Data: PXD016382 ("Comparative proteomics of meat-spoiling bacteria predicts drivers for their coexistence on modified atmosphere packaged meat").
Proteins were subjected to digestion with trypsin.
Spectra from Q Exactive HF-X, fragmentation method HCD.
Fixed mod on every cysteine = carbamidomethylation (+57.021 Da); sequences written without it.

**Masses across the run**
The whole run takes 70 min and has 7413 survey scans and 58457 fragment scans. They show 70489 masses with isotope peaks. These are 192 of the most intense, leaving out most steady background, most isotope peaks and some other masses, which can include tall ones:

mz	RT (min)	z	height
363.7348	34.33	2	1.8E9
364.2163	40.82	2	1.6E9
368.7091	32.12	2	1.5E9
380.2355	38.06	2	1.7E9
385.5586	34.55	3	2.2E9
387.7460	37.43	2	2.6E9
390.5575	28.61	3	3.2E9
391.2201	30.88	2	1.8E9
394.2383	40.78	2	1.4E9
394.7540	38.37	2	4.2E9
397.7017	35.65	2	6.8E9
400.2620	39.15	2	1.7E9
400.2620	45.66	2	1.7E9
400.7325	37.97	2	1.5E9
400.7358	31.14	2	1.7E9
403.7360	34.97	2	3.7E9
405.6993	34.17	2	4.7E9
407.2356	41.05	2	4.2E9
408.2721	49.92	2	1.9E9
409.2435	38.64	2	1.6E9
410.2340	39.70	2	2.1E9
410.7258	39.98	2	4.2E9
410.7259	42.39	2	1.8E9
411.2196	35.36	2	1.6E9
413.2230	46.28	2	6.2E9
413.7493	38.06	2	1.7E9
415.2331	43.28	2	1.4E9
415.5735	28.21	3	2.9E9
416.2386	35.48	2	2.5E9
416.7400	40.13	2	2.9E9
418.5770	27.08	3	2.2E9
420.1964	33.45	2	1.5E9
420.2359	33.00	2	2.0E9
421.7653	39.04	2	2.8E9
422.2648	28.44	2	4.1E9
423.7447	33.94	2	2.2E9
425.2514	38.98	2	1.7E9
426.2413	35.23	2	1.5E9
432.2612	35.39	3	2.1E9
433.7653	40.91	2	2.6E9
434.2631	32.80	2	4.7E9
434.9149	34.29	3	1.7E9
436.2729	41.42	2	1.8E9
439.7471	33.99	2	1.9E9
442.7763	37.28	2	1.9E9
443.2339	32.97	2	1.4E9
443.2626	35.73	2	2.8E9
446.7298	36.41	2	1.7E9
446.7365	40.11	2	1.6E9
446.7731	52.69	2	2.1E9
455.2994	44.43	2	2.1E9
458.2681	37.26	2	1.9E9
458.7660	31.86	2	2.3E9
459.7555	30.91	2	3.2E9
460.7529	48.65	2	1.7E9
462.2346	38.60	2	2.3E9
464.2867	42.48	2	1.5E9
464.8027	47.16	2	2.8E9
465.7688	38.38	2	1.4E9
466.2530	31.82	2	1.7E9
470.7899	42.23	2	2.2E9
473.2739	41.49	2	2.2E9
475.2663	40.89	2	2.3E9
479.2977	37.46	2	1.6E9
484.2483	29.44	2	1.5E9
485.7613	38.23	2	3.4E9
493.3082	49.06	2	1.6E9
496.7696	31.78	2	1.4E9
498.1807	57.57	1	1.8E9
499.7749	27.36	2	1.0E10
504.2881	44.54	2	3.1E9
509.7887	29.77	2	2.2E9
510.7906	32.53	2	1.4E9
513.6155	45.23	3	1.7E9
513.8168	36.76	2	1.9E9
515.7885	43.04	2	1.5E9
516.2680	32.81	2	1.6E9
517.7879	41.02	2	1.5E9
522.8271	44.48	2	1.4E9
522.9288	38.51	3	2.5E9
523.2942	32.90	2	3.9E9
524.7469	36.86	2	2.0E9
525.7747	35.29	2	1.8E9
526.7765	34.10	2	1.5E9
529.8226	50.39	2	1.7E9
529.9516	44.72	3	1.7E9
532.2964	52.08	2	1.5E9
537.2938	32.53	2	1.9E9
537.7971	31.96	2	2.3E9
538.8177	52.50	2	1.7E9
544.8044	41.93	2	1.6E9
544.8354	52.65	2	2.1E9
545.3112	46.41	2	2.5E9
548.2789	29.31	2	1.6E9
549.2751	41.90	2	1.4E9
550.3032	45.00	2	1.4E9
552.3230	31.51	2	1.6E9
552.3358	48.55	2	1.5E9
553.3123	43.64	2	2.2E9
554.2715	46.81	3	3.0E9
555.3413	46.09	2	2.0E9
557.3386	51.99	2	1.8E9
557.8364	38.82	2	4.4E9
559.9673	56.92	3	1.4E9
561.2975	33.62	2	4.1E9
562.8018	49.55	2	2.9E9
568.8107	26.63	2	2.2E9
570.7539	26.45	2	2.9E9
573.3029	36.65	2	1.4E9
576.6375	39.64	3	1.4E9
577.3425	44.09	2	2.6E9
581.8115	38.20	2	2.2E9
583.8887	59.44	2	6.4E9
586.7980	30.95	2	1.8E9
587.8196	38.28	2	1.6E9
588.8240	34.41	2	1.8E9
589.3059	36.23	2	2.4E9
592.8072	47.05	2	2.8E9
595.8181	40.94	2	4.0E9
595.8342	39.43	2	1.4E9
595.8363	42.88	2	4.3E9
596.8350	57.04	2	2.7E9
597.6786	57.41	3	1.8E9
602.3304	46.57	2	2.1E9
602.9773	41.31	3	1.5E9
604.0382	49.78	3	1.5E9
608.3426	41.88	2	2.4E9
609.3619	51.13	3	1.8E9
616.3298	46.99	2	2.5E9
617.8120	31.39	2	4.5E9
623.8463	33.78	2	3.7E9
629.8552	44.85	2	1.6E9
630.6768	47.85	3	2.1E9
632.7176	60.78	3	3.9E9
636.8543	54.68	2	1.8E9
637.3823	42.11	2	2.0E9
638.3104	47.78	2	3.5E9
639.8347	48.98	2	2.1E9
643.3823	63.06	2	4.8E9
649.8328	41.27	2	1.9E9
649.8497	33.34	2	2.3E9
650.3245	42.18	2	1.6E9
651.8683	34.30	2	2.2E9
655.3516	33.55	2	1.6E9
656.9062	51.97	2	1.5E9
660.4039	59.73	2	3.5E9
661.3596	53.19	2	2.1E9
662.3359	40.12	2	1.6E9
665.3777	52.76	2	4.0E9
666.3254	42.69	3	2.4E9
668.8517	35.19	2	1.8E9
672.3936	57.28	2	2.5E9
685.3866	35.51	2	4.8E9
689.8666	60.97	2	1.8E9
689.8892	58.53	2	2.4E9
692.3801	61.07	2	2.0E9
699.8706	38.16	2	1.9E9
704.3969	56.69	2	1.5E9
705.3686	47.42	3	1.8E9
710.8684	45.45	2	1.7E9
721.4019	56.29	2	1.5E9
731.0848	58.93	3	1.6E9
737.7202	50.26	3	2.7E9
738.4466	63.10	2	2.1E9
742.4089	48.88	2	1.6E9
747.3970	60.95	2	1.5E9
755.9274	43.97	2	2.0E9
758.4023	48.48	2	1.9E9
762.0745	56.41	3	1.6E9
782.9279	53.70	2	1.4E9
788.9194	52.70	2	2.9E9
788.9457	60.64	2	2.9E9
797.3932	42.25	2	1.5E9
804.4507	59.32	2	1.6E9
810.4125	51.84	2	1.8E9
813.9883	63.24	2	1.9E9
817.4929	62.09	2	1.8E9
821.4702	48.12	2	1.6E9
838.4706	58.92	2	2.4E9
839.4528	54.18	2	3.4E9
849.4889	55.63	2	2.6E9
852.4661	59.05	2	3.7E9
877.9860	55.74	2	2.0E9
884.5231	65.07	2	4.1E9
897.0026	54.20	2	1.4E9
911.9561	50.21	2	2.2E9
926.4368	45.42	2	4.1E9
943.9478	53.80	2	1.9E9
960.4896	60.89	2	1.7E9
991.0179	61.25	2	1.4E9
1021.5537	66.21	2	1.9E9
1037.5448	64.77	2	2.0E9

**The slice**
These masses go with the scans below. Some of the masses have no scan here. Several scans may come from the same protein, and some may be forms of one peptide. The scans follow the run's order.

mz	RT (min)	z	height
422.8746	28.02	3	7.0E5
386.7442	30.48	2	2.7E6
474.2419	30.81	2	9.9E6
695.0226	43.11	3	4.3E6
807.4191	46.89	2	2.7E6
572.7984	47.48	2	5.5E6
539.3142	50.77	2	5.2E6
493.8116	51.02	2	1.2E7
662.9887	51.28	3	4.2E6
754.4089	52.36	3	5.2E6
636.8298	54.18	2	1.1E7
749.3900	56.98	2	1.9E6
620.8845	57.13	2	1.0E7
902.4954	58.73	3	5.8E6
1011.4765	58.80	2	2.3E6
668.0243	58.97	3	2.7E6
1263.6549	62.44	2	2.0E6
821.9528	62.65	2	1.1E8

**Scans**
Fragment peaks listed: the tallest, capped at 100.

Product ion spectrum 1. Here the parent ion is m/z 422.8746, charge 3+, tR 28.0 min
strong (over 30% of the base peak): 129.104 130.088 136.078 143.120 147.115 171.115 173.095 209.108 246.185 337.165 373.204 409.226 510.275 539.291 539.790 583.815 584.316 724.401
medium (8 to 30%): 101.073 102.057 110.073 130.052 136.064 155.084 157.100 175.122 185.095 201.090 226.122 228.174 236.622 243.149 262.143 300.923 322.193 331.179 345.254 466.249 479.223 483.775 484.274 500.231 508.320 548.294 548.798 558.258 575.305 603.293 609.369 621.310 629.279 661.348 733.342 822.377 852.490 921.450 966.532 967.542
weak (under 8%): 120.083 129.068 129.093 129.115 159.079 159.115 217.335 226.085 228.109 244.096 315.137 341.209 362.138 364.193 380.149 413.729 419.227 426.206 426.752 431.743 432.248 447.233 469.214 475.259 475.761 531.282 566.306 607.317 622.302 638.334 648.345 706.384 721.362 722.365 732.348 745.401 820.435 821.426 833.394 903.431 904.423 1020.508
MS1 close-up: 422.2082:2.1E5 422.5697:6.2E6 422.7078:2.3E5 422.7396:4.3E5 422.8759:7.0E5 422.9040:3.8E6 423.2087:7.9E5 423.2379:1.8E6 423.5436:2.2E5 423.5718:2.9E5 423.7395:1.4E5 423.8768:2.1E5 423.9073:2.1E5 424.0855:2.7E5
Sequence: AHQYEQTSFR, confident, 99%
Marked peaks: 136.078 -> Y immonium; 337.165 -> b3; 409.226 -> y3; 510.275 -> y4; 209.108 -> b2; 102.057 -> E immonium; 500.231 -> b4; 322.193 -> y2; 175.122 -> y1; 621.310 -> y5-NH3; 101.073 -> Q immonium; 629.279 -> b5; 110.073 -> H immonium; 638.334 -> y5; 315.137 -> b5(2+); 129.115 -> R immonium; 120.083 -> F immonium
Probable co-eluting peptide: VAENKDTYVVK (3+, m/z 422.57): 147.115 -> y1; 171.115 -> b2; 246.185 -> y2; 345.254 -> y3; 508.320 -> y4; 609.369 -> y5; 724.401 -> y6; 852.490 -> y7; 921.450 -> b8; 1020.508 -> b9

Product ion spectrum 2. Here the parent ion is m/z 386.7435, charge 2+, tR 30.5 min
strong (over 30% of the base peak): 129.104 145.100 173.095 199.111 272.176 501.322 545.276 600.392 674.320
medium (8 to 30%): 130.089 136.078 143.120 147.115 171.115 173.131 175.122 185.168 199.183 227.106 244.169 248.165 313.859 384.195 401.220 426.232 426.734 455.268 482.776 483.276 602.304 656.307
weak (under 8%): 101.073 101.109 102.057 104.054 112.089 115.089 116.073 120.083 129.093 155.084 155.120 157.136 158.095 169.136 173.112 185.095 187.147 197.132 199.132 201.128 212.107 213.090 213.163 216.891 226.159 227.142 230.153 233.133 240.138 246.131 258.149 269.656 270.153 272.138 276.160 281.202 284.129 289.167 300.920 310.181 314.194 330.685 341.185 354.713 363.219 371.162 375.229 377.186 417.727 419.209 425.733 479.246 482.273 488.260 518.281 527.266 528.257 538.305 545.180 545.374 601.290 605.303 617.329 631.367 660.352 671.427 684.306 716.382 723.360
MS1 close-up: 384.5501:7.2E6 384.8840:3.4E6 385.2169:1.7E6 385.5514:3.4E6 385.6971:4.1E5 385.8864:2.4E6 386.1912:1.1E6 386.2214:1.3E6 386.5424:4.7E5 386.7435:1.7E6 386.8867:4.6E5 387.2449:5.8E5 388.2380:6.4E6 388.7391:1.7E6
Sequence: TAVLVNR, probable, 95%
Marked peaks: 600.392 -> y5; 501.322 -> y4; 145.100 -> a2; 173.095 -> b2; 175.122 -> y1; 244.169 -> a3; 671.427 -> y6; 158.095 -> y1-NH3; 289.167 -> y2; 272.138 -> y2-NH3; 155.084 -> b2-H2O; 112.089 -> R-NH3 immonium

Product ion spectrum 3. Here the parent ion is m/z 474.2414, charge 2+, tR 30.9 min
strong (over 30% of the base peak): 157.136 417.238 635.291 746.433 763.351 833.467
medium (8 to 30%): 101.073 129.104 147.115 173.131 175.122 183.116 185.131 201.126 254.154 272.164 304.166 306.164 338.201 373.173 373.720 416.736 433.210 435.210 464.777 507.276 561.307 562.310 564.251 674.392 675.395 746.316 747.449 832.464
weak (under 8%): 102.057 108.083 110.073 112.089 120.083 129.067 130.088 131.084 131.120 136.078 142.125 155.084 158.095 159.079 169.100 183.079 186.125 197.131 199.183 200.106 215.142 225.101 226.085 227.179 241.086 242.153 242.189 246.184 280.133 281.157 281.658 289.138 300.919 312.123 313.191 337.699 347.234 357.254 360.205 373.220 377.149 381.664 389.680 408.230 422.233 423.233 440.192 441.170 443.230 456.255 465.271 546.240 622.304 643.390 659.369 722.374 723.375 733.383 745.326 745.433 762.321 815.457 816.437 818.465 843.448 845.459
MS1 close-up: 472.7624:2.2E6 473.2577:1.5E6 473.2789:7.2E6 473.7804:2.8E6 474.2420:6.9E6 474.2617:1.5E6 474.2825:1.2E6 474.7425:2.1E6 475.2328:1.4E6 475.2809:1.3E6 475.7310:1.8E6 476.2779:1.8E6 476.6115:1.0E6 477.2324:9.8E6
Sequence: ALQAEEMR, confident, 99%
Marked peaks: 157.136 -> a2; 635.291 -> y5; 763.351 -> y6; 175.122 -> y1; 373.173 -> y6-H2O(2+); 101.073 -> Q immonium; 185.131 -> b2; 306.164 -> y2; 564.251 -> y4; 435.210 -> y3; 313.191 -> b3; 102.057 -> E immonium; 546.240 -> y4-H2O; 112.089 -> R-NH3 immonium; 158.095 -> y1-NH3; 289.138 -> y2-NH3

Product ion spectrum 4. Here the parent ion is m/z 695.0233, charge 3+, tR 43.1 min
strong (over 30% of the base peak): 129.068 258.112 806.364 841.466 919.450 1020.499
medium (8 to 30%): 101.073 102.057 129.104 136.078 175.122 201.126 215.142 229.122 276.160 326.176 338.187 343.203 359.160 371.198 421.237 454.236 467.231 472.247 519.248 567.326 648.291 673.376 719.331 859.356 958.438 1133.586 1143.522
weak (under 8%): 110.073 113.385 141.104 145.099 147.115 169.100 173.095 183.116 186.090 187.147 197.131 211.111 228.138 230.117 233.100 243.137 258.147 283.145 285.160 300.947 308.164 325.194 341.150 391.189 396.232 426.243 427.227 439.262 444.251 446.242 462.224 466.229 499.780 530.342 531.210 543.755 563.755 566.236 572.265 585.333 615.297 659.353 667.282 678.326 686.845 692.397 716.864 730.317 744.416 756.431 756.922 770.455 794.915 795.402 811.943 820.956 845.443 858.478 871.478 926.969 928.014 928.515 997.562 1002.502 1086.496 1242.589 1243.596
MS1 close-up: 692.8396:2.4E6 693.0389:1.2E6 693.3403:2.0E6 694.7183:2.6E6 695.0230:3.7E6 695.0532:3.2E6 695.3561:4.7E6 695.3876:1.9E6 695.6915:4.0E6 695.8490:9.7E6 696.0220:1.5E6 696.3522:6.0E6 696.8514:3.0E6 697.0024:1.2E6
Sequence: YNSHIDEVQGVPANLAAER, confident, 99%
Marked peaks: 841.466 -> y8; 421.237 -> y8(2+); 101.073 -> Q immonium; 1143.522 -> b10; 136.078 -> Y immonium; 338.187 -> internal-SHI; 175.122 -> y1; 102.057 -> E immonium; 673.376 -> y6; 958.438 -> b8; 744.416 -> y7; 446.242 -> y4; 572.265 -> b10(2+); 997.562 -> y10; 283.145 -> internal-PAN; 325.194 -> internal-GVPA; 1243.596 -> b11+i; 1242.589 -> b11; 615.297 -> b5; 396.232 -> internal-PANL; 730.317 -> b6; 285.160 -> internal-VQG; 543.755 -> b9(2+); 563.755 -> b10-NH3(2+); 110.073 -> H immonium; 1086.496 -> b9
Probable co-eluting peptide: GAEITISAEGADEK (2+, m/z 695.85): 129.068 -> b2; 147.115 -> y1; 258.112 -> b3; 276.160 -> y2; 371.198 -> b4; 391.189 -> y3; 462.224 -> y4; 472.247 -> b5; 519.248 -> y5; 585.333 -> b6; 648.291 -> y6; 719.331 -> y7; 806.364 -> y8; 919.450 -> y9; 1020.499 -> y10; 1133.586 -> y11

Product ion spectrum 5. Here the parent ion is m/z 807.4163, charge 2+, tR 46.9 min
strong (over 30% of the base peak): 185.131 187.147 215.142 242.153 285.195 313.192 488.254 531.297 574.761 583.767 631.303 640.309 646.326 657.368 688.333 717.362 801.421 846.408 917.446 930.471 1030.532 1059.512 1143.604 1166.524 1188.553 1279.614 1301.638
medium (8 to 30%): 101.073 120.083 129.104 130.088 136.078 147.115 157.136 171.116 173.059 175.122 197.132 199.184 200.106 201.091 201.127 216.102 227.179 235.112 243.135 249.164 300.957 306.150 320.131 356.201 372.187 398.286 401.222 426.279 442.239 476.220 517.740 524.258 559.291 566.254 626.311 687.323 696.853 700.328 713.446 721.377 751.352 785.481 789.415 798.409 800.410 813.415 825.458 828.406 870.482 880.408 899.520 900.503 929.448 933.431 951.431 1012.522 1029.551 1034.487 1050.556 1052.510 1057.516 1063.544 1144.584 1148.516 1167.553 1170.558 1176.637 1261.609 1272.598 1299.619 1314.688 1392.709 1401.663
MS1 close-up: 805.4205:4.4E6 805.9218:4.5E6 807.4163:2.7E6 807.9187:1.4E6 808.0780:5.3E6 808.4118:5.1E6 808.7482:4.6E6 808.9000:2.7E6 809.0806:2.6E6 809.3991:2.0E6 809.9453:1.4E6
Sequence: IGAALEEEIEASPER, confident, 99%
Marked peaks: 1188.553 -> y10; 313.192 -> b4; 1059.512 -> y9; 688.333 -> y6; 242.153 -> b3; 1301.638 -> y11; 488.254 -> y4; 801.421 -> y7; 285.195 -> a4; 930.471 -> y8; 559.291 -> y5; 401.222 -> y3; 171.116 -> b2; 175.122 -> y1; 798.409 -> parent-H2O(2+); 200.106 -> internal-GAA; 426.279 -> b5; 813.415 -> b8
Probable co-eluting peptide: TLESQQELYDFSR (2+, m/z 808.40): 215.142 -> b2; 524.258 -> y4; 687.323 -> y5; 800.410 -> y6; 929.448 -> y7; 1057.516 -> y8; 1272.598 -> y10

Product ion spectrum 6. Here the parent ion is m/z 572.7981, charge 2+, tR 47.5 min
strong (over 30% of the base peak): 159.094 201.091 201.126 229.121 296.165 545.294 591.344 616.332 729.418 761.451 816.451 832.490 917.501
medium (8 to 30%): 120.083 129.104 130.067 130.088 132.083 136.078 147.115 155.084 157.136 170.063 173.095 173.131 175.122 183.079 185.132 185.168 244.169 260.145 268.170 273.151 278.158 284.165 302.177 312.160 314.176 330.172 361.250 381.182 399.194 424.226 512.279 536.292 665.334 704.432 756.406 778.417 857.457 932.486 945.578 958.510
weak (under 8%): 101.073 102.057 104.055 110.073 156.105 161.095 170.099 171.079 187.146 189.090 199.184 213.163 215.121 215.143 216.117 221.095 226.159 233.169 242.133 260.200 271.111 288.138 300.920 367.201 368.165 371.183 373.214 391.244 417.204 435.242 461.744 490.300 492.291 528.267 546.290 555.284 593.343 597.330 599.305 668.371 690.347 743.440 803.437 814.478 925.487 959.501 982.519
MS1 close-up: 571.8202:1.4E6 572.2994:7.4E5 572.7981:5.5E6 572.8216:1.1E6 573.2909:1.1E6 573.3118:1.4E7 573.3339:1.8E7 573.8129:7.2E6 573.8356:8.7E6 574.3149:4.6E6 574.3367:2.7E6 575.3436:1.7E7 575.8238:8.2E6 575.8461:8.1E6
Sequence: WTTYTTLMK, probable, 90%
Marked peaks: 159.094 -> W immonium; 857.457 -> y7; 147.115 -> y1; 136.078 -> Y immonium; 958.510 -> y8; 129.104 -> y1-H2O; 756.406 -> y6; 130.088 -> y1-NH3; 278.158 -> y2; 260.145 -> a2; 593.343 -> y5; 492.291 -> y4; 288.138 -> b2; 391.244 -> y3; 104.055 -> M immonium
Probable co-eluting peptide: YGFIETPYR (2+, m/z 573.29): 175.122 -> y1; 221.095 -> b2; 368.165 -> b3; 435.242 -> y3; 536.292 -> y4; 665.334 -> y5; 778.417 -> y6; 925.487 -> y7; 982.519 -> y8

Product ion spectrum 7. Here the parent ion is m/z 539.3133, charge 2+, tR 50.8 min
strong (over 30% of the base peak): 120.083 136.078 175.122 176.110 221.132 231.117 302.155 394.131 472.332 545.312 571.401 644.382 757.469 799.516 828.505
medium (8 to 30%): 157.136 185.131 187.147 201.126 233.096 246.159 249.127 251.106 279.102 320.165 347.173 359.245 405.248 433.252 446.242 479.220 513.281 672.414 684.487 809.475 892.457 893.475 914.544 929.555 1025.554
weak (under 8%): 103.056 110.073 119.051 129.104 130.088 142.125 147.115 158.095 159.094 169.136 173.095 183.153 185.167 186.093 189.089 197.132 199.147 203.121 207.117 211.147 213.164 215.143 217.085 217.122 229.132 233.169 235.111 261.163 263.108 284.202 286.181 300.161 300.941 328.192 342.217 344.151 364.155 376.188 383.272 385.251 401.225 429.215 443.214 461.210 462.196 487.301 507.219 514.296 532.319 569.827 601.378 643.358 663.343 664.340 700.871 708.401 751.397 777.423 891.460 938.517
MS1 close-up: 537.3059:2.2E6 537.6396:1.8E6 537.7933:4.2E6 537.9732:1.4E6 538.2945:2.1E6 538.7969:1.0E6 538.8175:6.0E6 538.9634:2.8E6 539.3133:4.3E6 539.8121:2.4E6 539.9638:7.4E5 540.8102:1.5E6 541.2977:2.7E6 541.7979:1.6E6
Sequence: YDDIVILAR, probable, 90%
Marked peaks: 136.078 -> Y immonium; 571.401 -> y5; 394.131 -> b3; 799.516 -> y7; 472.332 -> y4; 175.122 -> y1; 914.544 -> y8; 279.102 -> b2; 251.106 -> a2; 684.487 -> y6; 359.245 -> y3; 479.220 -> a4; 246.159 -> y2; 507.219 -> b4; 344.151 -> internal-DDI; 342.217 -> y3-NH3; 229.132 -> y2-NH3; 328.192 -> internal-DIV; 158.095 -> y1-NH3
Probable co-eluting peptide: FTALVVVGDR (2+, m/z 538.82): 249.127 -> b2; 320.165 -> b3; 347.173 -> y3; 433.252 -> b4; 446.242 -> y4; 532.319 -> b5; 545.312 -> y5; 644.382 -> y6; 757.469 -> y7; 828.505 -> y8; 929.555 -> y9

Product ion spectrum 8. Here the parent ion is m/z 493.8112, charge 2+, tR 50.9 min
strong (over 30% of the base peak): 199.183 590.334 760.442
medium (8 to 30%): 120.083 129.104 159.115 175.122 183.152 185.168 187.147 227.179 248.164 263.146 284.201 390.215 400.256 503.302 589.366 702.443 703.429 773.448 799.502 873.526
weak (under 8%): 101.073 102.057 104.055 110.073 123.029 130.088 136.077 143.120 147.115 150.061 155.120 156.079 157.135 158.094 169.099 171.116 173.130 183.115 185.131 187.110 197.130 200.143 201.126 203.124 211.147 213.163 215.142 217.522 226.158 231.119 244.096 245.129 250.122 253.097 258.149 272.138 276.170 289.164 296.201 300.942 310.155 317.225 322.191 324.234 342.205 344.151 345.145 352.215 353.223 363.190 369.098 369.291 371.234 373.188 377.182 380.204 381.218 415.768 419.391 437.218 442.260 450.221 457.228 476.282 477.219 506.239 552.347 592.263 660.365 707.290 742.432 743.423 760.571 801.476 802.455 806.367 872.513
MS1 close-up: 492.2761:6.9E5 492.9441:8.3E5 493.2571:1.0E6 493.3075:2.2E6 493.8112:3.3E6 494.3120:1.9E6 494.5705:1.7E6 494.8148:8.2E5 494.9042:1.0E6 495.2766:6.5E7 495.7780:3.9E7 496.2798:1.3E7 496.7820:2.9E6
Sequence: LLGLSITNR, confident, 99%
Marked peaks: 760.442 -> y7; 199.183 -> a2; 590.334 -> y5; 227.179 -> b2; 284.201 -> b3; 873.526 -> y8; 187.147 -> internal-IT-CO; 175.122 -> y1; 503.302 -> y4; 390.215 -> y3; 143.120 -> internal-LG-CO; 742.432 -> y7-H2O; 171.116 -> internal-LG; 215.142 -> internal-IT; 201.126 -> internal-LS; 373.188 -> y3-NH3; 197.130 -> internal-IT-H2O; 183.115 -> internal-LS-H2O; 371.234 -> internal-LGLS; 258.149 -> internal-GLS; 272.138 -> y2-NH3; 173.130 -> internal-LS-CO; 289.164 -> y2; 352.215 -> y6(2+); 158.094 -> y1-NH3

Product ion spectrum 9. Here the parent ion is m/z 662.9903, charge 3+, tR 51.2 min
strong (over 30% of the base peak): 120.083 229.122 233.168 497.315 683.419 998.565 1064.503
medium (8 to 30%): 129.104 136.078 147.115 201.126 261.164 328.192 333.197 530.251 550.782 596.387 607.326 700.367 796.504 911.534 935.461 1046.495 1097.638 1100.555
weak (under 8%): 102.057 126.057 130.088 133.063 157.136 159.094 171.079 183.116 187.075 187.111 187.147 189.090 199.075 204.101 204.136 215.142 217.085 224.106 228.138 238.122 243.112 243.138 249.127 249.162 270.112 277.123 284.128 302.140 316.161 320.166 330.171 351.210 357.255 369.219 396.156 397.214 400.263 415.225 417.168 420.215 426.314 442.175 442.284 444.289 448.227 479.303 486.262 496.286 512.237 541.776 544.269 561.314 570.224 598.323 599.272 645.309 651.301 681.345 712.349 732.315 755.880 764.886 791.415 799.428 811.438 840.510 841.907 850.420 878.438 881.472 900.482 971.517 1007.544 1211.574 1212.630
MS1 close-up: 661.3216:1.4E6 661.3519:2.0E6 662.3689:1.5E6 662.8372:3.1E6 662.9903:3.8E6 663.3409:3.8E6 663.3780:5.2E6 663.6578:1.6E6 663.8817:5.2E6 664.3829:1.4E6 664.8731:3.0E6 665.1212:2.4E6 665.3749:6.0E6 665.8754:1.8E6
Sequence: ESAGNEWLEATHSMSPLK, confident, 99%
Marked peaks: 147.115 -> y1; 607.326 -> y11(2+); 129.104 -> y1-H2O; 700.367 -> y12(2+); 550.782 -> y10(2+); 1100.555 -> y10; 971.517 -> y9; 217.085 -> b2; 199.075 -> b2-H2O; 850.420 -> y15(2+); 570.224 -> b6-H2O; 189.090 -> a2; 270.112 -> b3-H2O; 130.088 -> y1-NH3; 102.057 -> a1; 357.255 -> y3; 159.094 -> W immonium; 541.776 -> y10-H2O(2+); 799.428 -> y7; 764.886 -> y13(2+); 755.880 -> y13-H2O(2+); 486.262 -> y9(2+); 900.482 -> y8; 598.323 -> y11-H2O(2+); 841.907 -> y15-NH3(2+); 444.289 -> y4
Probable co-eluting peptide: LDVSDLSVPPGVK (2+, m/z 663.38): 229.122 -> b2; 328.192 -> b3; 400.263 -> y4; 415.225 -> b4; 497.315 -> y5; 530.251 -> b5; 596.387 -> y6; 683.419 -> y7; 796.504 -> y8; 911.534 -> y9; 998.565 -> y10; 1097.638 -> y11

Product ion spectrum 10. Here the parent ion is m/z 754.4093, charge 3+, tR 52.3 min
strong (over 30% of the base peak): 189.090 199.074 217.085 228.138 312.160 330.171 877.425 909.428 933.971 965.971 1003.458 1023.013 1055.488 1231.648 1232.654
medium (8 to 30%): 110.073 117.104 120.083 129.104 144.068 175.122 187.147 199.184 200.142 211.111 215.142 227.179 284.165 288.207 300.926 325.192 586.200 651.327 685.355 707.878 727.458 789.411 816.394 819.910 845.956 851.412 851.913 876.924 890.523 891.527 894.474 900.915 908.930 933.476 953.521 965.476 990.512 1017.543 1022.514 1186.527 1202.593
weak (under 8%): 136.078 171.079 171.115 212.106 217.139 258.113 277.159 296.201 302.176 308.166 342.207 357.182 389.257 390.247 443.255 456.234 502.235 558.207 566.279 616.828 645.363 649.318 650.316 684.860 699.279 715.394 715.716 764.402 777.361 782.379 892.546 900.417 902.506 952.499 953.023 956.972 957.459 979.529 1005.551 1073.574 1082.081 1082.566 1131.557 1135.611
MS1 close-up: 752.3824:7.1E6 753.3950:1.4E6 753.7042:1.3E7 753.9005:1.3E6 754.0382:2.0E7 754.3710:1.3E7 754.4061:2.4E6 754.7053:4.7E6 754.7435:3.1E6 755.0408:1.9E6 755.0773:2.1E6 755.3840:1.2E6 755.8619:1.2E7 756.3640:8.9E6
Sequence: VQETLLYLVAKPEGTSEGGNR, confident, 99%
Marked peaks: 1003.458 -> y10; 228.138 -> b2; 1017.543 -> y19(2+); 175.122 -> y1; 211.111 -> b2-NH3; 789.411 -> y15(2+); 953.521 -> y18(2+)+i; 845.956 -> y16(2+); 200.142 -> a2; 1202.593 -> y12; 707.878 -> y14(2+); 953.023 -> y18(2+); 1131.557 -> y11; 136.078 -> Y immonium; 357.182 -> b3; 566.279 -> y11(2+); 502.235 -> y10(2+); 777.361 -> y8
Probable co-eluting peptide: DTLLDAM(+15.99)DHPEDYPQLTIR (3+, m/z 753.70): 217.085 -> b2; 288.207 -> y2; 330.171 -> b3; 389.257 -> y3; 443.255 -> b4; 727.458 -> y6; 890.523 -> y7; 1005.551 -> y8; 1231.648 -> y10

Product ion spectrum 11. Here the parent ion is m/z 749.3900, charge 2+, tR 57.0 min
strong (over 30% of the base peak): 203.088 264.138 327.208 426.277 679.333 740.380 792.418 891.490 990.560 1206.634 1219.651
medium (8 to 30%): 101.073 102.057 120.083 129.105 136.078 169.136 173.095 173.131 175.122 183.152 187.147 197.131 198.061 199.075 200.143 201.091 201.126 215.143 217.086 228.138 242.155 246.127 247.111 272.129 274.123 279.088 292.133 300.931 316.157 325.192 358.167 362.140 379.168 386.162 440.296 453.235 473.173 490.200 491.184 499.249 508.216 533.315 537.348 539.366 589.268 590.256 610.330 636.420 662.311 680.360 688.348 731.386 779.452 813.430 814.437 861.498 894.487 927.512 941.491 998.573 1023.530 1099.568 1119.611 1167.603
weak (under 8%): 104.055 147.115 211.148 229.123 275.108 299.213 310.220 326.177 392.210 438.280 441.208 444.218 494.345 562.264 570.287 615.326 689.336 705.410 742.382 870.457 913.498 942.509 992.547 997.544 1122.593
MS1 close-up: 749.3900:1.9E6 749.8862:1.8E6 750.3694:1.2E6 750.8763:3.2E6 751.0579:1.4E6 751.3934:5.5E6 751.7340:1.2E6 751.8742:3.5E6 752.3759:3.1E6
Sequence: QYSEVVLPEFMR, probable, 90%
Marked peaks: 679.333 -> y5; 891.490 -> y7; 792.418 -> y6; 1206.634 -> y10; 740.380 -> parent-H2O(2+); 264.138 -> a2; 990.560 -> y8; 491.184 -> b4-NH3; 590.256 -> b5-NH3; 292.133 -> b2; 175.122 -> y1; 199.075 -> internal-SE-H2O; 217.086 -> internal-SE; 1119.611 -> y9; 120.083 -> F immonium; 201.126 -> internal-EV-CO; 274.123 -> b2-H2O; 362.140 -> b3-NH3; 490.200 -> b4-H2O; 589.268 -> b5-H2O; 136.078 -> Y immonium; 453.235 -> y3; 316.157 -> internal-SEV; 101.073 -> a1; 183.152 -> internal-LP-CO; 102.057 -> E immonium; 662.311 -> y5-NH3; 508.216 -> b4; 379.168 -> b3; 275.108 -> b2-NH3; 104.055 -> M immonium; 211.148 -> internal-LP; 229.123 -> internal-EV

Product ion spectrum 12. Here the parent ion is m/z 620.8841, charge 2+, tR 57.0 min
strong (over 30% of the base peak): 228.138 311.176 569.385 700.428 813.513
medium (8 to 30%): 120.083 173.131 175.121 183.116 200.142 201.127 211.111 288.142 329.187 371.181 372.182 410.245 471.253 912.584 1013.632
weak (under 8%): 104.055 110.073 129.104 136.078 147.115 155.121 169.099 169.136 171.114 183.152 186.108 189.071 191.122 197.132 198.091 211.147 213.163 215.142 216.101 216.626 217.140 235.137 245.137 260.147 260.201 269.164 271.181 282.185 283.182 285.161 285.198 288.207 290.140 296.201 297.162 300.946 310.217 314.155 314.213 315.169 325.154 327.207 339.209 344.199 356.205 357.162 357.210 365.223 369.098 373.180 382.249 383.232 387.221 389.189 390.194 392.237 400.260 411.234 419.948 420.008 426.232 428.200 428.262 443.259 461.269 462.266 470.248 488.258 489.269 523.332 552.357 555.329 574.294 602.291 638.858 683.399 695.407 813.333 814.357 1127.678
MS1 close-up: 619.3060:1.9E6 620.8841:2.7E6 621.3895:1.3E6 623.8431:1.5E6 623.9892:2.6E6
Sequence: LNTVLMPAIIR, confident, 99%
Marked peaks: 813.513 -> y7; 569.385 -> y5; 700.428 -> y6; 228.138 -> b2; 311.176 -> b3-H2O; 1013.632 -> y9; 329.187 -> b3; 912.584 -> y8; 183.116 -> internal-TV-H2O; 173.131 -> internal-TV-CO; 200.142 -> a2; 175.121 -> y1; 201.127 -> internal-TV; 410.245 -> b4-H2O; 211.111 -> b2-NH3; 315.169 -> internal-NTV; 296.201 -> internal-TVL-H2O; 297.162 -> internal-NTV-H2O; 104.055 -> M immonium; 216.101 -> internal-NT; 411.234 -> b4-NH3; 552.357 -> y5-NH3; 314.213 -> internal-TVL; 213.163 -> internal-VL; 288.207 -> y2; 285.198 -> y5(2+); 282.185 -> internal-PAI; 198.091 -> internal-NT-H2O; 523.332 -> b5-H2O; 1127.678 -> y10; 245.137 -> internal-LM; 217.140 -> internal-LM-CO; 271.181 -> y2-NH3; 683.399 -> y6-NH3; 169.099 -> internal-PA

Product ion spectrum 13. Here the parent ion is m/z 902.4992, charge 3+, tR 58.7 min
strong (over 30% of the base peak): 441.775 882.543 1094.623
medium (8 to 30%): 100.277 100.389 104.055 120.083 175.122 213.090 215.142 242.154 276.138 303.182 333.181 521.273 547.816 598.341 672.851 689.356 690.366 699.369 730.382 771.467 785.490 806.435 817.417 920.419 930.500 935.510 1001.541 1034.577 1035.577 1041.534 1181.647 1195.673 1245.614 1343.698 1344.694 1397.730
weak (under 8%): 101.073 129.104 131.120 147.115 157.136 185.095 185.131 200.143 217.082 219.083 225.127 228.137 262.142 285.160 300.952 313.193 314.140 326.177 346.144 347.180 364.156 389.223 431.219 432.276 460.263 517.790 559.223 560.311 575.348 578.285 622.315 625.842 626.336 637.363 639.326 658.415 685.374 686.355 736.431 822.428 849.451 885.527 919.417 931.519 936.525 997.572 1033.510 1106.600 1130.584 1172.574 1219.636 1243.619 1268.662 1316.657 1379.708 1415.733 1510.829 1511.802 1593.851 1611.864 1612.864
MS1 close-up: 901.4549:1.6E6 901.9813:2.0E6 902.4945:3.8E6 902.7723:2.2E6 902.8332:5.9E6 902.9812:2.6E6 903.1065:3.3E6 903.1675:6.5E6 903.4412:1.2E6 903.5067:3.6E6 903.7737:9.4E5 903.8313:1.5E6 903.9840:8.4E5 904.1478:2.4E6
Sequence: LQQSVEHLVFSEITPDPPIETVVK, confident, 99%
Marked peaks: 882.543 -> y8; 1094.623 -> y10; 441.775 -> y8(2+); 547.816 -> y10(2+); 1034.577 -> b9; 242.154 -> b2; 120.083 -> F immonium; 213.090 -> internal-PD; 1195.673 -> y11; 1397.730 -> b12; 598.341 -> y11(2+); 690.366 -> b12-H2O(2+); 1181.647 -> b10; 785.490 -> y7; 699.369 -> b12(2+); 935.510 -> b8; 215.142 -> y4-NH3(2+); 806.435 -> b14(2+); 147.115 -> y1; 185.095 -> internal-PD-CO; 997.572 -> y9; 1612.864 -> b14+i; 129.104 -> y1-H2O; 346.144 -> internal-FSE-H2O; 626.336 -> b11-NH3(2+); 364.156 -> internal-FSE; 314.140 -> internal-TPD; 1611.864 -> b14; 431.219 -> internal-SEIT; 637.363 -> internal-PPIETV; 822.428 -> b7; 1379.708 -> b12-H2O; 1593.851 -> b14-H2O; 225.127 -> b2-NH3; 517.790 -> b9(2+); 101.073 -> Q immonium; 1130.584 -> b20(2+); 575.348 -> y5; 625.842 -> b11-H2O(2+)
Probable co-eluting peptide: GAFLAPTLLGNVDNNMR (2+, m/z 901.98): 175.122 -> y1; 276.138 -> b3; 389.223 -> b4; 460.263 -> b5; 919.417 -> y8; 1343.698 -> y12

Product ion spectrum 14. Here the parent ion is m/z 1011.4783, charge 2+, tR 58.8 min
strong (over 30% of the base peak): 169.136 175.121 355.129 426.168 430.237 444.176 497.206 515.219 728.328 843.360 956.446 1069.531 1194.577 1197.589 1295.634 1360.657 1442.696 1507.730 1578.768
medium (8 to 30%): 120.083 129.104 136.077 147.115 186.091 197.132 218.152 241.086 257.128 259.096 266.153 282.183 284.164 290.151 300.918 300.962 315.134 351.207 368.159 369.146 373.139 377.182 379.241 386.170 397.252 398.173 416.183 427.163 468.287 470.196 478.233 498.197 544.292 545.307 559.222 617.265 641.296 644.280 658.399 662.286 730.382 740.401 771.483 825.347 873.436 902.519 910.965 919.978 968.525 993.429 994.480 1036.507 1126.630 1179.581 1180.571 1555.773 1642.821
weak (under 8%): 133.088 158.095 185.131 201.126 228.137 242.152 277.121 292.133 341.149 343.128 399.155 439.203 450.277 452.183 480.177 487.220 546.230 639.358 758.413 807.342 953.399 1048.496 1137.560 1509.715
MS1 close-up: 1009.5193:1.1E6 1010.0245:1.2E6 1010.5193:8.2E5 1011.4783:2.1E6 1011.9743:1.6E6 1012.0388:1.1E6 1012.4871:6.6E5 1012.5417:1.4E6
Sequence: EENAAFYQLIDSYTSDR, confident, 99%
Marked peaks: 1360.657 -> y11; 843.360 -> y7; 1507.730 -> y12; 956.446 -> y8; 1069.531 -> y9; 426.168 -> b4-H2O; 355.129 -> b3-H2O; 1197.589 -> y10; 728.328 -> y6; 497.206 -> b5-H2O; 175.121 -> y1; 515.219 -> b5; 1578.768 -> y13; 444.176 -> b4; 478.233 -> y4; 373.139 -> b3; 498.197 -> b5-NH3; 259.096 -> b2; 662.286 -> b6; 257.128 -> internal-NAA; 120.083 -> F immonium; 186.091 -> internal-NA; 1180.571 -> y10-NH3; 377.182 -> y3; 644.280 -> b6-H2O; 241.086 -> b2-H2O; 1179.581 -> b10; 641.296 -> y5; 825.347 -> b7; 136.077 -> Y immonium; 315.134 -> internal-ENA; 416.183 -> a4; 290.151 -> y2; 386.170 -> internal-ENAA; 242.152 -> internal-QL; 807.342 -> b7-H2O; 487.220 -> a5; 439.203 -> internal-FYQ; 158.095 -> y1-NH3; 292.133 -> internal-YQ; 1048.496 -> b9-H2O; 953.399 -> b8
Probable co-eluting peptide: IAPVSLFTGTYDITNPDAK (2+, m/z 1012.04): 147.115 -> y1; 185.131 -> b2; 218.152 -> y2; 282.183 -> b3; 430.237 -> y4; 468.287 -> b5; 758.413 -> y7; 1036.507 -> y9; 1137.560 -> y10; 1194.577 -> y11; 1295.634 -> y12; 1442.696 -> y13; 1642.821 -> y15

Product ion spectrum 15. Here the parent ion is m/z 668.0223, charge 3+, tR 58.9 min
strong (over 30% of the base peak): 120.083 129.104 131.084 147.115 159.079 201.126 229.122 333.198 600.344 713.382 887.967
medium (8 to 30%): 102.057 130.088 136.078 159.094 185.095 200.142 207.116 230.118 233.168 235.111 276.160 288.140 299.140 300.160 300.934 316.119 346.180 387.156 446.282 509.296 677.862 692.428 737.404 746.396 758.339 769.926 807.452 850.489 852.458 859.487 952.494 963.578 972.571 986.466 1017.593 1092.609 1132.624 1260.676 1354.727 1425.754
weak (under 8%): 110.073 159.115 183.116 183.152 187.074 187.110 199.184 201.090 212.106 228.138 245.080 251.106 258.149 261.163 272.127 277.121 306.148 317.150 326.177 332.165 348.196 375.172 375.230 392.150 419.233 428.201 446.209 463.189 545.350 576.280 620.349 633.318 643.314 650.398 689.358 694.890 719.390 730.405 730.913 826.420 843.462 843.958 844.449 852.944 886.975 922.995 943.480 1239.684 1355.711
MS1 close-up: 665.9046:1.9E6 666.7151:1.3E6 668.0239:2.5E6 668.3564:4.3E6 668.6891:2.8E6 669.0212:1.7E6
Sequence: SAASFIADFEILHPQVEK, confident, 99%
Marked peaks: 159.079 -> b2; 131.084 -> a2; 600.344 -> y5; 120.083 -> F immonium; 129.104 -> y1-H2O; 713.382 -> y12(2+); 147.115 -> y1; 230.118 -> b3; 737.404 -> y6; 769.926 -> y13(2+); 288.140 -> internal-ASF-H2O; 850.489 -> y7; 130.088 -> y1-NH3; 300.160 -> internal-IAD; 1425.754 -> y12; 102.057 -> E immonium; 299.140 -> b4-H2O; 677.862 -> y11(2+); 963.578 -> y8; 1092.609 -> y9; 1354.727 -> y11; 276.160 -> y2; 306.148 -> internal-ASF; 258.149 -> y2-H2O; 719.390 -> y6-H2O; 463.189 -> internal-ADFE; 843.958 -> y14(2+)+i; 446.209 -> b5-H2O; 317.150 -> b4; 886.975 -> y15(2+); 348.196 -> internal-SFI; 1239.684 -> y10; 620.349 -> y10(2+); 375.230 -> y3; 419.233 -> internal-ASFI; 212.106 -> b3-H2O; 392.150 -> internal-DFE; 843.462 -> y14(2+); 110.073 -> H immonium

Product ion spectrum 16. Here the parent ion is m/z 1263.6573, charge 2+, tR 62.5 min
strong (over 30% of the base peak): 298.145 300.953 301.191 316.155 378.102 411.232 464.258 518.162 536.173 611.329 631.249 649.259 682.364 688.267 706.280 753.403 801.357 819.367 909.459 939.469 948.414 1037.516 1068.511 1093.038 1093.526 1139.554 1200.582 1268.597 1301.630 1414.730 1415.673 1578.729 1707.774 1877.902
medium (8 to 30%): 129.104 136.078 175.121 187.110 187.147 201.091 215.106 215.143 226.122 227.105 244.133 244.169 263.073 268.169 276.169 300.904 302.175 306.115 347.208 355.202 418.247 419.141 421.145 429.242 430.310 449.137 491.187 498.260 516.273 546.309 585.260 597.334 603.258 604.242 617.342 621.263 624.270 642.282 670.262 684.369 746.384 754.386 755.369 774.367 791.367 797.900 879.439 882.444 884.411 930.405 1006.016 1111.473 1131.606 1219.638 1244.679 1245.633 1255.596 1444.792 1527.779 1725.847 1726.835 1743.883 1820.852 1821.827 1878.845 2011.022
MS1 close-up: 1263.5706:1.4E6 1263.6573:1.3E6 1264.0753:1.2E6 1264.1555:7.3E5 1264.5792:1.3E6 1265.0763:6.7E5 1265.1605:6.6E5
Sequence: DVTISPAVSELLTYQYEAQAATR, confident, 99%
Marked peaks: 1301.630 -> y11; 298.145 -> b3-H2O; 316.155 -> b3; 1037.516 -> y9; 1200.582 -> y10; 411.232 -> b4-H2O; 909.459 -> y8; 1414.730 -> y12; 516.273 -> b5; 1743.883 -> y15; 617.342 -> y6; 347.208 -> y3; 746.384 -> y7; 136.078 -> Y immonium; 429.242 -> b4; 498.260 -> b5-H2O; 418.247 -> y4; 187.110 -> a2; 1006.016 -> y18(2+); 1726.835 -> y15-NH3; 215.106 -> b2; 1527.779 -> y13; 302.175 -> internal-TIS; 684.369 -> b7; 355.202 -> internal-SPAV; 244.133 -> internal-AAT; 175.121 -> y1; 2011.022 -> y18; 268.169 -> internal-PAV; 597.334 -> internal-PAVSEL; 1725.847 -> y15-H2O; 276.169 -> y2; 226.122 -> internal-AAT-H2O; 546.309 -> y5

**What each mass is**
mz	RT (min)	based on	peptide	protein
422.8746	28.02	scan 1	AHQYEQTSFR	addA
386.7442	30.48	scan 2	TAVLVNR	addA
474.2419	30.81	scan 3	ALQAEEMR	addA
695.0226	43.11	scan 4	YNSHIDEVQGVPANLAAER	eutG
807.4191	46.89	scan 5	IGAALEEEIEASPER	addA
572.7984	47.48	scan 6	WTTYTTLMK	addA
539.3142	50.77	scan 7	YDDIVILAR	addA
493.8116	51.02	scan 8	LLGLSITNR	eutG
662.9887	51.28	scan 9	ESAGNEWLEATHSMSPLK	addA
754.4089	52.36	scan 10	VQETLLYLVAKPEGTSEGGNR	addA
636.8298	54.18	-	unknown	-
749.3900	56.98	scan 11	QYSEVVLPEFMR	addA
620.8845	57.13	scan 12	LNTVLMPAIIR	eutG
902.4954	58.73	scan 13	LQQSVEHLVFSEITPDPPIETVVK	eutG
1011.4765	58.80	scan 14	EENAAFYQLIDSYTSDR	addA
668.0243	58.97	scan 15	SAASFIADFEILHPQVEK	addA
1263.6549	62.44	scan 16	DVTISPAVSELLTYQYEAQAATR	addA
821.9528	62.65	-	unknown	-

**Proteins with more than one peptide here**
- Scans 1, 2, 3, 5, 6, 7, 9, 10, 11, 14, 15 and 16: 12 peptides of ATP-dependent helicase/nuclease subunit A (addA, A0A291KE63). These scans cover residues 52-58, 92-106, 172-188, 346-363, 434-454, 606-614, 768-777, 879-886, 920-931, 974-982 and 988-1028 of its 1243 residues.
- Scans 4, 8, 12 and 13: 4 peptides of Alcohol dehydrogenase (eutG, A0A1D2KHZ6). These scans cover residues 49-72, 262-291 and 298-306 of its 377 residues.